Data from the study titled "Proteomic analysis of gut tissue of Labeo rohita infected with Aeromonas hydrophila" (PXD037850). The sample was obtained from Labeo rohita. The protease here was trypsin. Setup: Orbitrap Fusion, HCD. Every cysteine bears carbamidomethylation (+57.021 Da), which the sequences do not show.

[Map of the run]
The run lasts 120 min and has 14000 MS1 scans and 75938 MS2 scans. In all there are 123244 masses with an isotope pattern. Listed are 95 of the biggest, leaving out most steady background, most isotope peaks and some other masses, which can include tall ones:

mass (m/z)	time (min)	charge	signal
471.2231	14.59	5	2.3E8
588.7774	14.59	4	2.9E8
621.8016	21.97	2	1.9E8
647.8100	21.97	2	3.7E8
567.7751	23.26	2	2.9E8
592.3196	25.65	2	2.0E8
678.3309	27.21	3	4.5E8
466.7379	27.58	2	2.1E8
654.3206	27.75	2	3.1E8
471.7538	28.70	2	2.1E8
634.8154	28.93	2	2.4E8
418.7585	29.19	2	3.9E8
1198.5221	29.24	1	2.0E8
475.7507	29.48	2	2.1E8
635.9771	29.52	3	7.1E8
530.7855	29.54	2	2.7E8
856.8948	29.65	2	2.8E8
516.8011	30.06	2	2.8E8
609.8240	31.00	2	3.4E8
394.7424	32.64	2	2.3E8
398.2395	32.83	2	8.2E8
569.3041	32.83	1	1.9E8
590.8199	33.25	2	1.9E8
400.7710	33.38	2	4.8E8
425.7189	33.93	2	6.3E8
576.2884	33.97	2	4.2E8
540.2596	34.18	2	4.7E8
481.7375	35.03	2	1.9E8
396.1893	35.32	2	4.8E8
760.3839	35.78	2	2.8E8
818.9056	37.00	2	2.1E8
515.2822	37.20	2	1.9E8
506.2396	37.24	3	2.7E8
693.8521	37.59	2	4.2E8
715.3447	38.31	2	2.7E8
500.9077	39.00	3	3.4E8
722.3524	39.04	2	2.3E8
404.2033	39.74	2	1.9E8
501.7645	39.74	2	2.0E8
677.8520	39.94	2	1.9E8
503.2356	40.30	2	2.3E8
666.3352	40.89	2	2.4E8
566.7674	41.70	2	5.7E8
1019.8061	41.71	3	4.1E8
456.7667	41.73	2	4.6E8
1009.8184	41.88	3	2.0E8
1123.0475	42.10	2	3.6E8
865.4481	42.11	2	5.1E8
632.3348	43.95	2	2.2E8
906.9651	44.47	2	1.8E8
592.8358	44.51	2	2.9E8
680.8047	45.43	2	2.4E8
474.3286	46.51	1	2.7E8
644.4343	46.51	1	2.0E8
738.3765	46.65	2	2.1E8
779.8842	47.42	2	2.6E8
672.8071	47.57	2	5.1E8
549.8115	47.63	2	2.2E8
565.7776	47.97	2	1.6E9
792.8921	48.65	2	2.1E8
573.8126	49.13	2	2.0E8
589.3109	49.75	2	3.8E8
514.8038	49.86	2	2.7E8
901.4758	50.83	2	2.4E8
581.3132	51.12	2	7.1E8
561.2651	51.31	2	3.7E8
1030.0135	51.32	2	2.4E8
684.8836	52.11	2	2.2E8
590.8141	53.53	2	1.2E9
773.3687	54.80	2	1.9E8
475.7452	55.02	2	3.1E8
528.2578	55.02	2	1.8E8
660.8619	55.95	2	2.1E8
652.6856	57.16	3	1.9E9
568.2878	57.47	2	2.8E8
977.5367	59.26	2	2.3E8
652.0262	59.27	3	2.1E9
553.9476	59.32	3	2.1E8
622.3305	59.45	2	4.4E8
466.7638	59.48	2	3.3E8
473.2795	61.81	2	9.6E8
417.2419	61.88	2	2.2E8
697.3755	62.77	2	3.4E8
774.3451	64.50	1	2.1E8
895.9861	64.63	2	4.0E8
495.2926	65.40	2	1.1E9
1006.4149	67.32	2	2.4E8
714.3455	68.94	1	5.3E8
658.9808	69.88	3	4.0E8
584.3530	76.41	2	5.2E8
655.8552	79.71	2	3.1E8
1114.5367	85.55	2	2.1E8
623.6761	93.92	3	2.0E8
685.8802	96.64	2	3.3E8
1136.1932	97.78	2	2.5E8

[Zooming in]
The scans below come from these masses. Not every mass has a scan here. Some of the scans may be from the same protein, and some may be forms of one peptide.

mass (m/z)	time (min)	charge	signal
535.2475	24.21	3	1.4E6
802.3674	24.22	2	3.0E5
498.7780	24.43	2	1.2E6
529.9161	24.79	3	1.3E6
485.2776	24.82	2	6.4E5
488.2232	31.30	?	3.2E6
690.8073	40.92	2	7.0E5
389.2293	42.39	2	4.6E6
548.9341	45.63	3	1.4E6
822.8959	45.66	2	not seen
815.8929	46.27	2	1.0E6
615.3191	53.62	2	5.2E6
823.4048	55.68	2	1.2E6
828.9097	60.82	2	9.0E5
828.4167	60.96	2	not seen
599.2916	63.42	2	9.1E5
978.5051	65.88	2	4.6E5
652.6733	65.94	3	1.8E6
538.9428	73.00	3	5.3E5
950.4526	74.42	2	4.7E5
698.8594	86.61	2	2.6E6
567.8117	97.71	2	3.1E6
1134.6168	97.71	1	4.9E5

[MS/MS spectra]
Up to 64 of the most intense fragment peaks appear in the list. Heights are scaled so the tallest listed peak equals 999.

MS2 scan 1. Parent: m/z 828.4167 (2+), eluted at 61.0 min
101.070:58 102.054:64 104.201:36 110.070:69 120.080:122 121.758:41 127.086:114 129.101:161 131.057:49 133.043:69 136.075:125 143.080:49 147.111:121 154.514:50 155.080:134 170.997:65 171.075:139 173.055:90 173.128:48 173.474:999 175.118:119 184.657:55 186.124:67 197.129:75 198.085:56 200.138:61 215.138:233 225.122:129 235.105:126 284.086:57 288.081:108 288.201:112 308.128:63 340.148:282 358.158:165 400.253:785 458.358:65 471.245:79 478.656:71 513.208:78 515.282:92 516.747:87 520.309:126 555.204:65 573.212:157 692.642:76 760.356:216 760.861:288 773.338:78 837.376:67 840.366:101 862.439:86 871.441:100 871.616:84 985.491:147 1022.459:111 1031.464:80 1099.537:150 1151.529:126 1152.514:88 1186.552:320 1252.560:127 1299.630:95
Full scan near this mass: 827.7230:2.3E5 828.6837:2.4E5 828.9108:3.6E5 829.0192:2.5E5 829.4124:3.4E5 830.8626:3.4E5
Top hit: QLDLSNNDLQDPGVK
Posterior probability: 0.99
Interpreted peaks:
y4	400.253
y11	1186.552
b3-NH3	340.148
y1-H2O	129.101
y10	1099.537
y9	985.491
b2-NH3	225.122
y1	147.111
y8	871.441
y12	1299.630
y5	515.282
a1	101.070

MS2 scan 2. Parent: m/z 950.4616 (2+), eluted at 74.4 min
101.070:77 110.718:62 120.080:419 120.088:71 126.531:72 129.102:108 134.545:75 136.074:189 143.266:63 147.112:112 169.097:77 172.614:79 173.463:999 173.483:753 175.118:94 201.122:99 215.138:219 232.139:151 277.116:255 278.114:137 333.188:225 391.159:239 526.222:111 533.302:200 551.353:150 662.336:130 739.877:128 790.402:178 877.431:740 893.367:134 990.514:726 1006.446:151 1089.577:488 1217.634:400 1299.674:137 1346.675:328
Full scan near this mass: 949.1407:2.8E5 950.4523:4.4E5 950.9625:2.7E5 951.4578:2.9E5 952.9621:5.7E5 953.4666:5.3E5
Top hit: FENYEQVLSQESLTGR
Posterior probability: 0.99
Interpreted peaks:
y8	877.431
y9	990.514
y10	1089.577
immonium F	120.080
y11	1217.634
y12	1346.675
b2	277.116
b3	391.159
y3	333.188
int LT	215.138
y5	533.302
immonium Y	136.074
y7	790.402
b8-NH3	1006.446
y2	232.139
b7-NH3	893.367
y6	662.336
int LS	201.122
y1	175.118
immonium Q	101.070

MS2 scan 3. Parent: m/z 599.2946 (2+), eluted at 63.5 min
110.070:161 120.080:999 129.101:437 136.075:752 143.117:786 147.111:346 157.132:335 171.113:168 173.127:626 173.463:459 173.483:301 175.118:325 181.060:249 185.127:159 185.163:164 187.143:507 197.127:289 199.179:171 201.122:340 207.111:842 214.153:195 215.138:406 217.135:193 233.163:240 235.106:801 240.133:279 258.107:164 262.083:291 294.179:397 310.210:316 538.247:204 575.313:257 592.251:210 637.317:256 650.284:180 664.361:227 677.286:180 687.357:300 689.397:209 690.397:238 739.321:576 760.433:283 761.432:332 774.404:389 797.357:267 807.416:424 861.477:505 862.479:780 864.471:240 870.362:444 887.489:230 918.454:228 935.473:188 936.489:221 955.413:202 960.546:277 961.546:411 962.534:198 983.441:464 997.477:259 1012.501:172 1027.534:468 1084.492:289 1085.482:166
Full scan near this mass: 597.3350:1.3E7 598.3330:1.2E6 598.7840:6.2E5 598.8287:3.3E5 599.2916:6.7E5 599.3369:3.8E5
Top hit: ITLMFSDNEK
Posterior probability: 0.65
Could also be: ITLMFSDDQK, 0.25
Another sequence also explains some of the peaks.
Interpreted peaks (best match):
immonium F	120.080
y6	739.321
a2	187.143
y8	983.441
y7	870.362
y1-H2O	129.101
b2	215.138
y1	147.111
b3-H2O	310.210
b2-H2O	197.127
y9	1084.492
y5	592.251

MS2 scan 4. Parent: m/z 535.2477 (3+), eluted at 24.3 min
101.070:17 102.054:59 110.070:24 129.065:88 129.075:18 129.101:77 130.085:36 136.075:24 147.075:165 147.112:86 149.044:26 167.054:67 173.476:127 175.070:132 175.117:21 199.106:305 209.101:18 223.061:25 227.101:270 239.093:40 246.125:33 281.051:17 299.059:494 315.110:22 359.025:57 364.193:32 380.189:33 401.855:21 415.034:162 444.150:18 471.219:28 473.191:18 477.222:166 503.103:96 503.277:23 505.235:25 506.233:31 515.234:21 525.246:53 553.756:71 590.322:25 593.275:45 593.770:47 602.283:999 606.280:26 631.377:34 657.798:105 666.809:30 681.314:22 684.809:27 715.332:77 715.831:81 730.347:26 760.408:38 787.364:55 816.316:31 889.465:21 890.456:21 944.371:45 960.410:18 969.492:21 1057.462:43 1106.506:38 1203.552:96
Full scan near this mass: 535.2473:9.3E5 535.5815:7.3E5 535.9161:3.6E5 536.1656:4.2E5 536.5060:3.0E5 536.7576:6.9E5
Top hit: SSPEPGCEEKDQIK
Posterior probability: 0.99
Interpreted peaks:
y10++	602.283
int PE-CO	199.106
int PE	227.101
y12+++	477.222
a2	147.075
b2	175.070
y11-H2O++	657.798
y10	1203.552
y1	147.112
y12++ isotope	715.831
y1-H2O	129.101
y12++	715.332
y9++	553.756
immonium E	102.054
y8++	525.246
y10-NH3++	593.770
y10-H2O++	593.275
y6	760.408
y9	1106.506
y1-NH3	130.085
y5	631.377
y13+++	506.233
y11++	666.809
y4	503.277
int PGC	315.110
y7	889.465
int EPGC	444.150
immonium Q	101.070

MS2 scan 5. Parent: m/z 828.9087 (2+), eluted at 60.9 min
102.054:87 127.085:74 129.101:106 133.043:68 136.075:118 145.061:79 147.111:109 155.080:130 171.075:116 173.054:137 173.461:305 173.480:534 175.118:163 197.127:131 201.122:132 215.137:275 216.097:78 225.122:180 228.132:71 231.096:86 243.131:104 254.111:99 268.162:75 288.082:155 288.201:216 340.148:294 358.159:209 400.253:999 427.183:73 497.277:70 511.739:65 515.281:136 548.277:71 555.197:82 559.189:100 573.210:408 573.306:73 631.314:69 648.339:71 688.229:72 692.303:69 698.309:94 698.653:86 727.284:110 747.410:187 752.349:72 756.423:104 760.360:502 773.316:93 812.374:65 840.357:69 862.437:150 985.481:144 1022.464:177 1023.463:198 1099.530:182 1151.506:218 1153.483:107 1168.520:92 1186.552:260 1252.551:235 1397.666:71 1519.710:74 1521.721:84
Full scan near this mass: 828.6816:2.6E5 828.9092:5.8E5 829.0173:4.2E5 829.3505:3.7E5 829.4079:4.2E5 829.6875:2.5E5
Top hit: ELDLSNNDLQDPGVK
Posterior probability: 0.99
Interpreted peaks:
y4	400.253
b3-H2O	340.148
a2	215.137
y11	1186.552
b3	358.159
y10	1099.530
b2-H2O	225.122
y9	985.481
y5	515.281
y1	147.111
y1-H2O	129.101
y7	756.423
b2	243.131
a1	102.054
y13-NH3	1397.666
y5-H2O	497.277

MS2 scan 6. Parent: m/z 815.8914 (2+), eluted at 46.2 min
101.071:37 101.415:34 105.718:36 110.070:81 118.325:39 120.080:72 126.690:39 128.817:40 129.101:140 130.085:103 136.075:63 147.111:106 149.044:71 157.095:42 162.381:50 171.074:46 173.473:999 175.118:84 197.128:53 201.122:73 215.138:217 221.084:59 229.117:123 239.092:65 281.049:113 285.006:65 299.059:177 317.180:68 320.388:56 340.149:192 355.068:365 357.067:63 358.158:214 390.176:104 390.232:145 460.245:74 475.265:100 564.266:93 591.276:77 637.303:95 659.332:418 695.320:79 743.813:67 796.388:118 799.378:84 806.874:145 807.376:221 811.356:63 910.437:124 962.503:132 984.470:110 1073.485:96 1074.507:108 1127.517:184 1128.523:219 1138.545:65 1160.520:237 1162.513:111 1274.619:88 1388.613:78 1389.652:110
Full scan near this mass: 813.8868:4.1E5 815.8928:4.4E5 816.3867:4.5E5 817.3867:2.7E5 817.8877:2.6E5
Top hit: ELDLSYNHPGDSGVK
Posterior probability: 0.99
Interpreted peaks:
y7	659.332
y11	1160.520
parent-NH3++	807.376
a2	215.138
b3	358.158
b3-H2O	340.149
y4	390.232
parent-H2O++	806.874
y1-H2O	129.101
y9	910.437
y8	796.388
y1	147.111
y1-NH3	130.085
y10	1073.485
y12++	637.303
immonium H	110.070
y13	1388.613
immonium Y	136.075

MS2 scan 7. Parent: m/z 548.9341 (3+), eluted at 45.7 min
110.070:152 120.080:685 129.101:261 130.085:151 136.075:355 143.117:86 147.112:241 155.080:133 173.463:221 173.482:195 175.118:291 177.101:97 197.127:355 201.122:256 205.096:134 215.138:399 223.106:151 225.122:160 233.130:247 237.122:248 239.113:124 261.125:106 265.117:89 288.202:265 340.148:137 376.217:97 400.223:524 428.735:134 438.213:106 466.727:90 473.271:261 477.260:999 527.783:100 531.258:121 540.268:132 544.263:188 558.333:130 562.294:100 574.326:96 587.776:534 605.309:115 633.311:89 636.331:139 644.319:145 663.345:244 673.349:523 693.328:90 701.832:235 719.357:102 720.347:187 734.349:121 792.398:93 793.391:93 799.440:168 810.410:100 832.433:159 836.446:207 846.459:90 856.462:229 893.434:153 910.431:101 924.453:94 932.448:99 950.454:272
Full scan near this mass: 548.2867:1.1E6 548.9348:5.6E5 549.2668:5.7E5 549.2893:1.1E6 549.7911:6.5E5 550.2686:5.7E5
Top hit: ELDLSYNHPGESGVK
Posterior probability: 0.99
Interpreted peaks:
y11++	587.776
y7	673.349
a2	215.138
immonium Y	136.075
y1-H2O	129.101
y1	147.112
y13++	701.832
y10++	544.263
b2-H2O	225.122
immonium H	110.070
y1-NH3	130.085
y12++	644.319
b3-H2O	340.148
b5-H2O	540.268
y8	810.410
y9	924.453
y8-NH3	793.391
y8-H2O	792.398
Likely interfering peptide: FGTETWGATK (2+, m/z 549.27): b2 205.096, y4 376.217, y5 562.294, y6 663.345, y8 893.434, y9 950.454

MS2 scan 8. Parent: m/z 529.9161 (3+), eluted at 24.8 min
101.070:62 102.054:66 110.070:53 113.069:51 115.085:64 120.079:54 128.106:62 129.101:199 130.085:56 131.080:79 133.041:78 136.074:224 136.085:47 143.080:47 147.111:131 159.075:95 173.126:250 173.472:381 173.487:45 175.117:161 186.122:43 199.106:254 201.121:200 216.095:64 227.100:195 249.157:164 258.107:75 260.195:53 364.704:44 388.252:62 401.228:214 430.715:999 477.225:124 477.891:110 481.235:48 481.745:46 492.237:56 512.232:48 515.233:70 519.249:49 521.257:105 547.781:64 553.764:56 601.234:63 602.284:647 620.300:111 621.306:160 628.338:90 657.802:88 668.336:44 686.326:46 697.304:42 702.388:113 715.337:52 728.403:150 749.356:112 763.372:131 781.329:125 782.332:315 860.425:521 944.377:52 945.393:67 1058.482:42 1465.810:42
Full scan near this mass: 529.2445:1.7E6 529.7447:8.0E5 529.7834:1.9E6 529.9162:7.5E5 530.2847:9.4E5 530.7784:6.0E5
Top hit: ASPEPGCEEKDQIK
Posterior probability: 0.90
Interpreted peaks:
y10++	602.284
y1-H2O	129.101
y1	147.111
y12+++	477.225
b2	159.075
y11-H2O++	657.802
a2	131.080
immonium C(cam)	133.041
immonium E	102.054
immonium Q	101.070
y3	388.252
y1-NH3	130.085
y9++	553.764
y2	260.195
y12++	715.337

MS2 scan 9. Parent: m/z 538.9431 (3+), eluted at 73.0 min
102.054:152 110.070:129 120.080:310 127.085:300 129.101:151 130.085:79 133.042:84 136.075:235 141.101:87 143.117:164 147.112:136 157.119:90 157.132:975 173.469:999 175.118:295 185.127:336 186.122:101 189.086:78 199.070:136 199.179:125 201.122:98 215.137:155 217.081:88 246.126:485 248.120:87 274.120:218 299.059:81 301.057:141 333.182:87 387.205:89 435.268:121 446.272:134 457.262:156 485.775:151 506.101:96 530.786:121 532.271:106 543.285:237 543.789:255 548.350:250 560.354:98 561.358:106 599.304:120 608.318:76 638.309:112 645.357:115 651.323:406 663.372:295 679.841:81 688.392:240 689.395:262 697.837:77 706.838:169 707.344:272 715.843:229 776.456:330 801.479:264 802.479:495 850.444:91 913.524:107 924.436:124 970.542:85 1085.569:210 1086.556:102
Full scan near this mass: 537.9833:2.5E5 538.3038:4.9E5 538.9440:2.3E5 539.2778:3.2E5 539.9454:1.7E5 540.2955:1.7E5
Top hit: ALESEN[Deamidated]GHLDLFLR
Posterior probability: 0.99
Interpreted peaks:
a2	157.132
y11++	651.323
b2	185.127
y6	776.456
immonium F	120.080
y1	175.118
y5	663.372
y12-H2O++ isotope	707.344
y9++ isotope	543.789
y4	548.350
y9++	543.285
y12++	715.843
y9	1085.569
y12-H2O++	706.838
y7++	457.262
immonium E	102.054
y8++	485.775
int ES-H2O	199.070
immonium H	110.070
y3	435.268
y7	913.524
int ES	217.081
y8	970.542
int ES-CO	189.086

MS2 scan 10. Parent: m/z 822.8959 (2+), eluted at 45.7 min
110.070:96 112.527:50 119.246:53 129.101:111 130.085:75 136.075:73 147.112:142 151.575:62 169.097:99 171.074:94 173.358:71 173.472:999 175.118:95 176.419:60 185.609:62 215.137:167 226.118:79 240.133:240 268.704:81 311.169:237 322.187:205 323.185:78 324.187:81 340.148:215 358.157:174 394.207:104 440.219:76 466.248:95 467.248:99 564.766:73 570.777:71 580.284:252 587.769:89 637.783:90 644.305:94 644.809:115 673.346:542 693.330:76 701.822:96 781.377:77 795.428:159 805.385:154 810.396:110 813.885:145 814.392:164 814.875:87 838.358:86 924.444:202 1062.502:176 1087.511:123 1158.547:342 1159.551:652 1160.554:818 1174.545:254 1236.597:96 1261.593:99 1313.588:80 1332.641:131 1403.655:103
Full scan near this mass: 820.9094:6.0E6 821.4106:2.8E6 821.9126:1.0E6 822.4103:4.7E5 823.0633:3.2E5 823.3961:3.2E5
Same neutral mass as scan 7, at another charge and at about the same time. Recurring here: scan 7's y1, y7, y8, y9, y11++, y12++ and y13++.
Top hit: ELDLSYNHPGESGVK
Posterior probability: 0.99
Interpreted peaks:
y7	673.346
y11	1174.545
b3-H2O	340.148
y9	924.444
b3	358.157
a2	215.137
parent-NH3++	814.392
parent-H2O++	813.885
y1	147.112
y10	1087.511
y12++ isotope	644.809
y1-H2O	129.101
y8	810.396
y13++	701.822
immonium H	110.070
y12++	644.305
y11++	587.769
y13-NH3++	693.330
y1-NH3	130.085
immonium Y	136.075

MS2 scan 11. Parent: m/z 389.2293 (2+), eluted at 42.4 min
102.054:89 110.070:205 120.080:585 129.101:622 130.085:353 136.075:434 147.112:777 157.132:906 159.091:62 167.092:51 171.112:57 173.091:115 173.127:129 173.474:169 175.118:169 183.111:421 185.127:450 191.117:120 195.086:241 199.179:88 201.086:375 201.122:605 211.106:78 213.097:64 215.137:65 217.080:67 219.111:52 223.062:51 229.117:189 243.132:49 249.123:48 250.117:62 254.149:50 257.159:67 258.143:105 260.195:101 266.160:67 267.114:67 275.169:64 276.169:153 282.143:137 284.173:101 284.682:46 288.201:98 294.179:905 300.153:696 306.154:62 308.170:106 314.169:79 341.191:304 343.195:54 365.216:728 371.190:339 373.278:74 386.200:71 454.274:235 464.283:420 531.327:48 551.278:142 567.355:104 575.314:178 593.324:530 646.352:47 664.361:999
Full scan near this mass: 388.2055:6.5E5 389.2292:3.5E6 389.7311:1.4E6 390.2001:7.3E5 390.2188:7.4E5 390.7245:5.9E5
Top hit: LAEVAFK
Posterior probability: 0.80
Could also be: IAEVAFK, 0.15
The I/L forms fit the peaks equally well.
Interpreted peaks (best match):
y6	664.361
a2	157.132
y2	294.179
y1	147.112
y3	365.216
int AEV	300.153
y1-H2O	129.101
int EV-CO	201.122
immonium F	120.080
y5	593.324
b2	185.127
y4	464.283
int AE	201.086
y1-NH3	130.085
int AEVA	371.190
int EV	229.117
y5-H2O	575.314
y2-H2O	276.169
int AEV-H2O	282.143
int AF-CO	191.117
int AE-CO	173.091
immonium E	102.054
b3	314.169
int EV-H2O	211.106
int VA	171.112
int AF	219.111
y6-H2O	646.352

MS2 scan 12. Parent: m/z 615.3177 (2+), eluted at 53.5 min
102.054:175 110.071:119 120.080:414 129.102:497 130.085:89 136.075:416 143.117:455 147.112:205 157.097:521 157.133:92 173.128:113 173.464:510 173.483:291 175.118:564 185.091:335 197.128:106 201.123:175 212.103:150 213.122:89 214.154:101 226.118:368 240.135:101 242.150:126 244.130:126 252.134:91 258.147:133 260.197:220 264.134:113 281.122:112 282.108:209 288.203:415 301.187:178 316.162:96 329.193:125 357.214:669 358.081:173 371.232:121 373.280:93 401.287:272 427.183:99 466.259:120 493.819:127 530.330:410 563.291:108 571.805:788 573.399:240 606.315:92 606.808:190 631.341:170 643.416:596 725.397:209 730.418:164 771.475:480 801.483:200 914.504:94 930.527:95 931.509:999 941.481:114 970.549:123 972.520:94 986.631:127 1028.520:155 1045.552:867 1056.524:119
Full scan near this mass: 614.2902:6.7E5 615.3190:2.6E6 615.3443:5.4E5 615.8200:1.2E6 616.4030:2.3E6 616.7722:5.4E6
Top hit: SPNCQLEILR
Posterior probability: 0.99
Interpreted peaks:
y7	931.509
y8	1045.552
y9++	571.805
y5	643.416
y1	175.118
a2	157.097
y6	771.475
y2	288.203
y4	530.330
b2	185.091
y3	401.287
b3-NH3	282.108
parent-NH3++	606.808
immonium E	102.054
y8-NH3	1028.520
int PN	212.103
int QL	242.150
y7++	466.259
b3-H2O	281.122
y9-NH3++	563.291
int QL-CO	214.154
parent-H2O++	606.315

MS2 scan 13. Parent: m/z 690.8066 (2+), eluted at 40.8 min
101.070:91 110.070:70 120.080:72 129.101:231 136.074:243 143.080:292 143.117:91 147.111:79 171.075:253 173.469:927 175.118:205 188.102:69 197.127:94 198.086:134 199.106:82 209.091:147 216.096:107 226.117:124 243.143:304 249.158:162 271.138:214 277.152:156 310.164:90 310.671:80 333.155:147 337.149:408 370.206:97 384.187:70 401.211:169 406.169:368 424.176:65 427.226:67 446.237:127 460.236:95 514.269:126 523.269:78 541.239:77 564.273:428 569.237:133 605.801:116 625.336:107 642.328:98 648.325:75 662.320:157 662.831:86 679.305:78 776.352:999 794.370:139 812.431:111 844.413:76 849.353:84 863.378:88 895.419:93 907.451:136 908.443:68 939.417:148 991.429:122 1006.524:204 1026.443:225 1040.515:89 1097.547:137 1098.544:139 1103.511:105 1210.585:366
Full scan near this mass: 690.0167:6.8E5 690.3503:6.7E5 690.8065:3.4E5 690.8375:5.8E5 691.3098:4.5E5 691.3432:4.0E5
Top hit: EPQSYPDYPER
Posterior probability: 0.99
Interpreted peaks:
y6	776.352
y4	564.273
b3-H2O	337.149
immonium Y	136.074
y8	1026.443
y1	175.118
y3	401.211
y7	939.417
b2-H2O	209.091
y9-NH3++	569.237
immonium Q	101.070
a2	199.106
y5	679.305
y3-NH3	384.187
b4-H2O	424.176

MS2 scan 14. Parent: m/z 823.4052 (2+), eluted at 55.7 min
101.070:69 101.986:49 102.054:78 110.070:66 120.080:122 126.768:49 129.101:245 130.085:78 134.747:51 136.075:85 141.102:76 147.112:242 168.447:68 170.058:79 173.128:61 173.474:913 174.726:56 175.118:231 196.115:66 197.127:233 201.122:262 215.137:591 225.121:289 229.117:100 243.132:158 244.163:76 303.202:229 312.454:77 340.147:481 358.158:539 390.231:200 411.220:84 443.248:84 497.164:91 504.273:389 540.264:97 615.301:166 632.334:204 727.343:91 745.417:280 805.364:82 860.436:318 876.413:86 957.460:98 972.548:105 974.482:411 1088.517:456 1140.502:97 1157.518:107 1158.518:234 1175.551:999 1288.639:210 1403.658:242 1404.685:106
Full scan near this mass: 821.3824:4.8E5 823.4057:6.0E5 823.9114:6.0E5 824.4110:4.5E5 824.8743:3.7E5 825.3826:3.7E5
Top hit: ELDLSNNDLQNSGVK
Posterior probability: 0.99
Interpreted peaks:
y11	1175.551
a2	215.137
b3	358.158
b3-H2O	340.147
y10	1088.517
y9	974.482
y5	504.273
y8	860.436
b2-H2O	225.121
y7	745.417
int LS	201.122
y1-H2O	129.101
y1	147.112
y13	1403.658
y11-NH3	1158.518
y3	303.202
y12	1288.639
y6	632.334
y4	390.231
y6-NH3	615.301
b2	243.132
int LD	229.117
y9-NH3	957.460
b5-H2O	540.264
a1	102.054
y1-NH3	130.085
immonium Q	101.070
int LS-CO	173.128

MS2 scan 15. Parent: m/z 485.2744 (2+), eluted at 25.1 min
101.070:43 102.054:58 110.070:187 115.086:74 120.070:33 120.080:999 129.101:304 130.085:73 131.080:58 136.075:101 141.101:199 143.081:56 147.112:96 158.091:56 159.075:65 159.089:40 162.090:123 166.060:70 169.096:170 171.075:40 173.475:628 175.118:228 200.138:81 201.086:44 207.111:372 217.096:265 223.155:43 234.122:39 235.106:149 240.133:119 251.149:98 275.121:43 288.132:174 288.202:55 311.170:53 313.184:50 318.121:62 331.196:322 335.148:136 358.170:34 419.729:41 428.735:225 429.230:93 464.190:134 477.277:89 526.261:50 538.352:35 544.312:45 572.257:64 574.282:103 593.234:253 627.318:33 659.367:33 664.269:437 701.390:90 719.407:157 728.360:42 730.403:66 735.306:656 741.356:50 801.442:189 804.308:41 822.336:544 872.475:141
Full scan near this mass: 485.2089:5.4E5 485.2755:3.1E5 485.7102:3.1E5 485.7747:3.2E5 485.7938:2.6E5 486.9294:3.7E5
Top hit: PAAASQIPSK
Posterior probability: 0.99
Interpreted peaks:
y3	331.196
y1-H2O	129.101
a2	141.101
y8	801.442
b2	169.096
y9	872.475
b3	240.133
y1	147.112
y1-NH3	130.085
y7	730.403
b4	311.170
b6	526.261
y3-H2O	313.184
immonium Q	101.070
y6	659.367

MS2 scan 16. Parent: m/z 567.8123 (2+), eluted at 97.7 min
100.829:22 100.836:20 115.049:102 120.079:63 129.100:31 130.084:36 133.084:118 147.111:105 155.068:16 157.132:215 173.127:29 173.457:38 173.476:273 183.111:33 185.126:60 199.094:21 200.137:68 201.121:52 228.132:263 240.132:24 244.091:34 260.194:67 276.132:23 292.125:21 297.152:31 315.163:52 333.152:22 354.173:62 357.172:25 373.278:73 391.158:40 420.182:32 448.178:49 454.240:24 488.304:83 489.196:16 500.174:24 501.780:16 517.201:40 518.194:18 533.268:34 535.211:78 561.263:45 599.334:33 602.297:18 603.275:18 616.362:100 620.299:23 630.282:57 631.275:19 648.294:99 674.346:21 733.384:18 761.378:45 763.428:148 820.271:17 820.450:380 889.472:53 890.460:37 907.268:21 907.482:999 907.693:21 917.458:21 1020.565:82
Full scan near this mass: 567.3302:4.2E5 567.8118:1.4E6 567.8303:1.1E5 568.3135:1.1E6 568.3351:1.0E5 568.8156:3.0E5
Top hit: NFASVENLLK
Posterior probability: 0.99
Interpreted peaks:
y1	147.111
y5	616.362
b6	648.294
y9	1020.565
y3	373.278
y2	260.194
immonium F	120.079
b6-H2O	630.282
y1-NH3	130.084
y5-NH3	599.334
b4	420.182
y1-H2O	129.100
a6	620.299
b3	333.152
b6-NH3	631.275
y9-H2O++	501.780

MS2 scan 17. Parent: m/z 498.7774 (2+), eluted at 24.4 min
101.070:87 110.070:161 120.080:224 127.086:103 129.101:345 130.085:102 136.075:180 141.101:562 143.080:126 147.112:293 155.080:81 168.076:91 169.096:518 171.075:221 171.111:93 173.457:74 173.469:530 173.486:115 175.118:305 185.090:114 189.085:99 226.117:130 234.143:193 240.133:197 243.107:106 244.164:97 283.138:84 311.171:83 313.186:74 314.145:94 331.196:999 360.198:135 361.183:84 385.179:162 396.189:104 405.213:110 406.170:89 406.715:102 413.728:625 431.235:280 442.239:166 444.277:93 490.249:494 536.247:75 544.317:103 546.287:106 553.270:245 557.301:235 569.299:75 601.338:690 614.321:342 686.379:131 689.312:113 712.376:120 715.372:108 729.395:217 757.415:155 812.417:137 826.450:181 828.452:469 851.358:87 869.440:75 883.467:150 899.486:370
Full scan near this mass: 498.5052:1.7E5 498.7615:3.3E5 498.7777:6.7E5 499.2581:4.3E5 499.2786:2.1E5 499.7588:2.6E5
Top hit: PAAANQIPSK
Posterior probability: 0.99
Interpreted peaks:
y3	331.196
a2	141.101
b2	169.096
y8	828.452
y9	899.486
y1-H2O	129.101
y1	147.112
b6	553.270
b3	240.133
y2	234.143
int AANQ	385.179
y7	757.415
y6	686.379
y1-NH3	130.085
int ANQ	314.145
y4	444.277
immonium Q	101.070
b4	311.171
b6-NH3	536.247
y3-H2O	313.186

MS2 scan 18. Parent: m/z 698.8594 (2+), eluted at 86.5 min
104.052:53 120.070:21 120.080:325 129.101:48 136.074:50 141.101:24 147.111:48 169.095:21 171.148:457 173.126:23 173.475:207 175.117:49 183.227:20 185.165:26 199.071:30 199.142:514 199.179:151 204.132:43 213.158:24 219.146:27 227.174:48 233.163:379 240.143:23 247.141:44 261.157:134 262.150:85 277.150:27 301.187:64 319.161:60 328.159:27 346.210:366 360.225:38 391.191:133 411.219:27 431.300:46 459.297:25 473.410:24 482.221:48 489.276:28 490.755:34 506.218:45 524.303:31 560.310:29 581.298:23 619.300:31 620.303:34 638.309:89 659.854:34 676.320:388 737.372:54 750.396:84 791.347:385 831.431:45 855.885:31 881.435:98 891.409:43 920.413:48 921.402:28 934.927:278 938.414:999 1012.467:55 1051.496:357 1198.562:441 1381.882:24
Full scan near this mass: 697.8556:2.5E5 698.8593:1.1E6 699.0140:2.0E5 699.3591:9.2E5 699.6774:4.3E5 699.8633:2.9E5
Top hit: VVFIFDGLDESR
Posterior probability: 0.99
Interpreted peaks:
y8	938.414
b2	199.142
a2	171.148
y10	1198.562
y6	676.320
y7	791.347
int FI-CO	233.163
b3	346.210
y9	1051.496
immonium F	120.080
int FI	261.157
y3	391.191
y2	262.150
y1	175.117
a4	431.300
y4	506.218
int VF	247.141
int VFI	360.225
y5	619.300
int VF-CO	219.146
b4	459.297

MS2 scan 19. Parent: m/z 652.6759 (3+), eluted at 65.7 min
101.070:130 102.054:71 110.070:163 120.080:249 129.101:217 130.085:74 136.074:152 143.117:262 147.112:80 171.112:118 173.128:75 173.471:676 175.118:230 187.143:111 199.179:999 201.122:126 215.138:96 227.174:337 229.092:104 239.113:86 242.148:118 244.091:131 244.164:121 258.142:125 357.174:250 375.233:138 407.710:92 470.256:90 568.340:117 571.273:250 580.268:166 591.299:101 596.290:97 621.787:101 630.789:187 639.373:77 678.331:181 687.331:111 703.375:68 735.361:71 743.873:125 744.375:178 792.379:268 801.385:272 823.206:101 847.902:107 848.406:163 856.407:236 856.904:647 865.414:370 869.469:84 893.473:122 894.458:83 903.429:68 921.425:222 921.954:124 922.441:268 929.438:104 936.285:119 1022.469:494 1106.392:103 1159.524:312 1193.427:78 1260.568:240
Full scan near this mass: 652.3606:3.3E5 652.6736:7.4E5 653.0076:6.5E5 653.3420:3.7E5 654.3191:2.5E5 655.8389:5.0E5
Top hit: LLQDLLTHTENSSESIR
Posterior probability: 0.99
Interpreted peaks:
a2	199.179
y15-NH3++	856.904
y9	1022.469
y15++	865.414
b2	227.174
y10	1159.524
y14++	801.385
y7	792.379
int LQD	357.174
y11	1260.568
y15-H2O++	856.407
y1	175.118
y8	921.425
y11++	630.789
y6	678.331
y13++ isotope	744.375
y10++	580.268
immonium H	110.070
y3	375.233
int QD	244.091
immonium Q	101.070
int SI	201.122
y13++	743.873
y16++	921.954
int LQ	242.148
y12++	687.331
int LT-CO	187.143
y11-H2O++	621.787
int LT	215.138
b4	470.256
int TH	239.113
int SI-CO	173.128
y13-NH3++	735.361
immonium E	102.054

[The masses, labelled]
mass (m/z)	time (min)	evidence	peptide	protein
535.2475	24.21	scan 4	SSPEPGCEEKDQIK	NLR family CARD domain-containing protein 3 (A0ABQ8LAQ5)
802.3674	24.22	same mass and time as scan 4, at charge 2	SSPEPGCEEKDQIK	NLR family CARD domain-containing protein 3 (A0ABQ8LAQ5)
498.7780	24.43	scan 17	PAAANQIPSK	a variant or close relative of NLR family CARD domain-containing protein 3 (A0ABQ8LAQ5)
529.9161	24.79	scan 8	ASPEPGCEEKDQIK	a variant or close relative of NLR family CARD domain-containing protein 3 (A0ABQ8LAQ5)
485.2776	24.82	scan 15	PAAASQIPSK	NLR family CARD domain-containing protein 3 (A0ABQ8LAQ5)
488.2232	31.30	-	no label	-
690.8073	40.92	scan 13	EPQSYPDYPER	NLR family CARD domain-containing protein 3 (A0ABQ8LAQ5)
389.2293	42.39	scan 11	LAEVAFK (I or L uncertain)	a variant or close relative of NLR family CARD domain-containing protein 3 (A0ABQ8LAQ5)
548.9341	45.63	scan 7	ELDLSYNHPGESGVK	a variant or close relative of NLR family CARD domain-containing protein 3 (A0ABQ8LAQ5)
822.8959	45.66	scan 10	ELDLSYNHPGESGVK	a variant or close relative of NLR family CARD domain-containing protein 3 (A0ABQ8LAQ5)
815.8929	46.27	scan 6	ELDLSYNHPGDSGVK	a variant or close relative of NLR family CARD domain-containing protein 3 (A0ABQ8LAQ5)
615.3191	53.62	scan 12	SPNCQLEILR	NLR family CARD domain-containing protein 3 (A0ABQ8LAQ5)
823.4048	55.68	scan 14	ELDLSNNDLQNSGVK	a variant or close relative of NLR family CARD domain-containing protein 3 (A0ABQ8LAQ5)
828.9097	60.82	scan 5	ELDLSNNDLQDPGVK	a variant or close relative of NLR family CARD domain-containing protein 3 (A0ABQ8LAQ5)
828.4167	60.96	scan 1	QLDLSNNDLQDPGVK	a variant or close relative of NLR family CARD domain-containing protein 3 (A0ABQ8LAQ5)
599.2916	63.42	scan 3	ITLMFSDNEK (uncertain)	-
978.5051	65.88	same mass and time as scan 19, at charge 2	LLQDLLTHTENSSESIR	NLR family CARD domain-containing protein 3 (A0ABQ8LAQ5)
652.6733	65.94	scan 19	LLQDLLTHTENSSESIR	NLR family CARD domain-containing protein 3 (A0ABQ8LAQ5)
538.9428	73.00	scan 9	ALESEN[Deamidated]GHLDLFLR	NLR family CARD domain-containing protein 3 (A0ABQ8LAQ5)
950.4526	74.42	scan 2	FENYEQVLSQESLTGR	NLR family CARD domain-containing protein 3 (A0ABQ8LAQ5)
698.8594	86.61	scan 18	VVFIFDGLDESR	NLR family CARD domain-containing protein 3 (A0ABQ8LAQ5)
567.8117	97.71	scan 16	NFASVENLLK	NLR family CARD domain-containing protein 3 (A0ABQ8LAQ5)
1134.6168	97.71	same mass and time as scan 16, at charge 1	NFASVENLLK	NLR family CARD domain-containing protein 3 (A0ABQ8LAQ5)

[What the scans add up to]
- Scans 1, 2, 4, 5, 6, 7, 8, 9, 10, 11, 12, 13, 14, 15, 16, 17, 18 and 19: 17 peptides of NLR family CARD domain-containing protein 3 (H4Q32_028392, A0ABQ8LAQ5) or of its close relatives.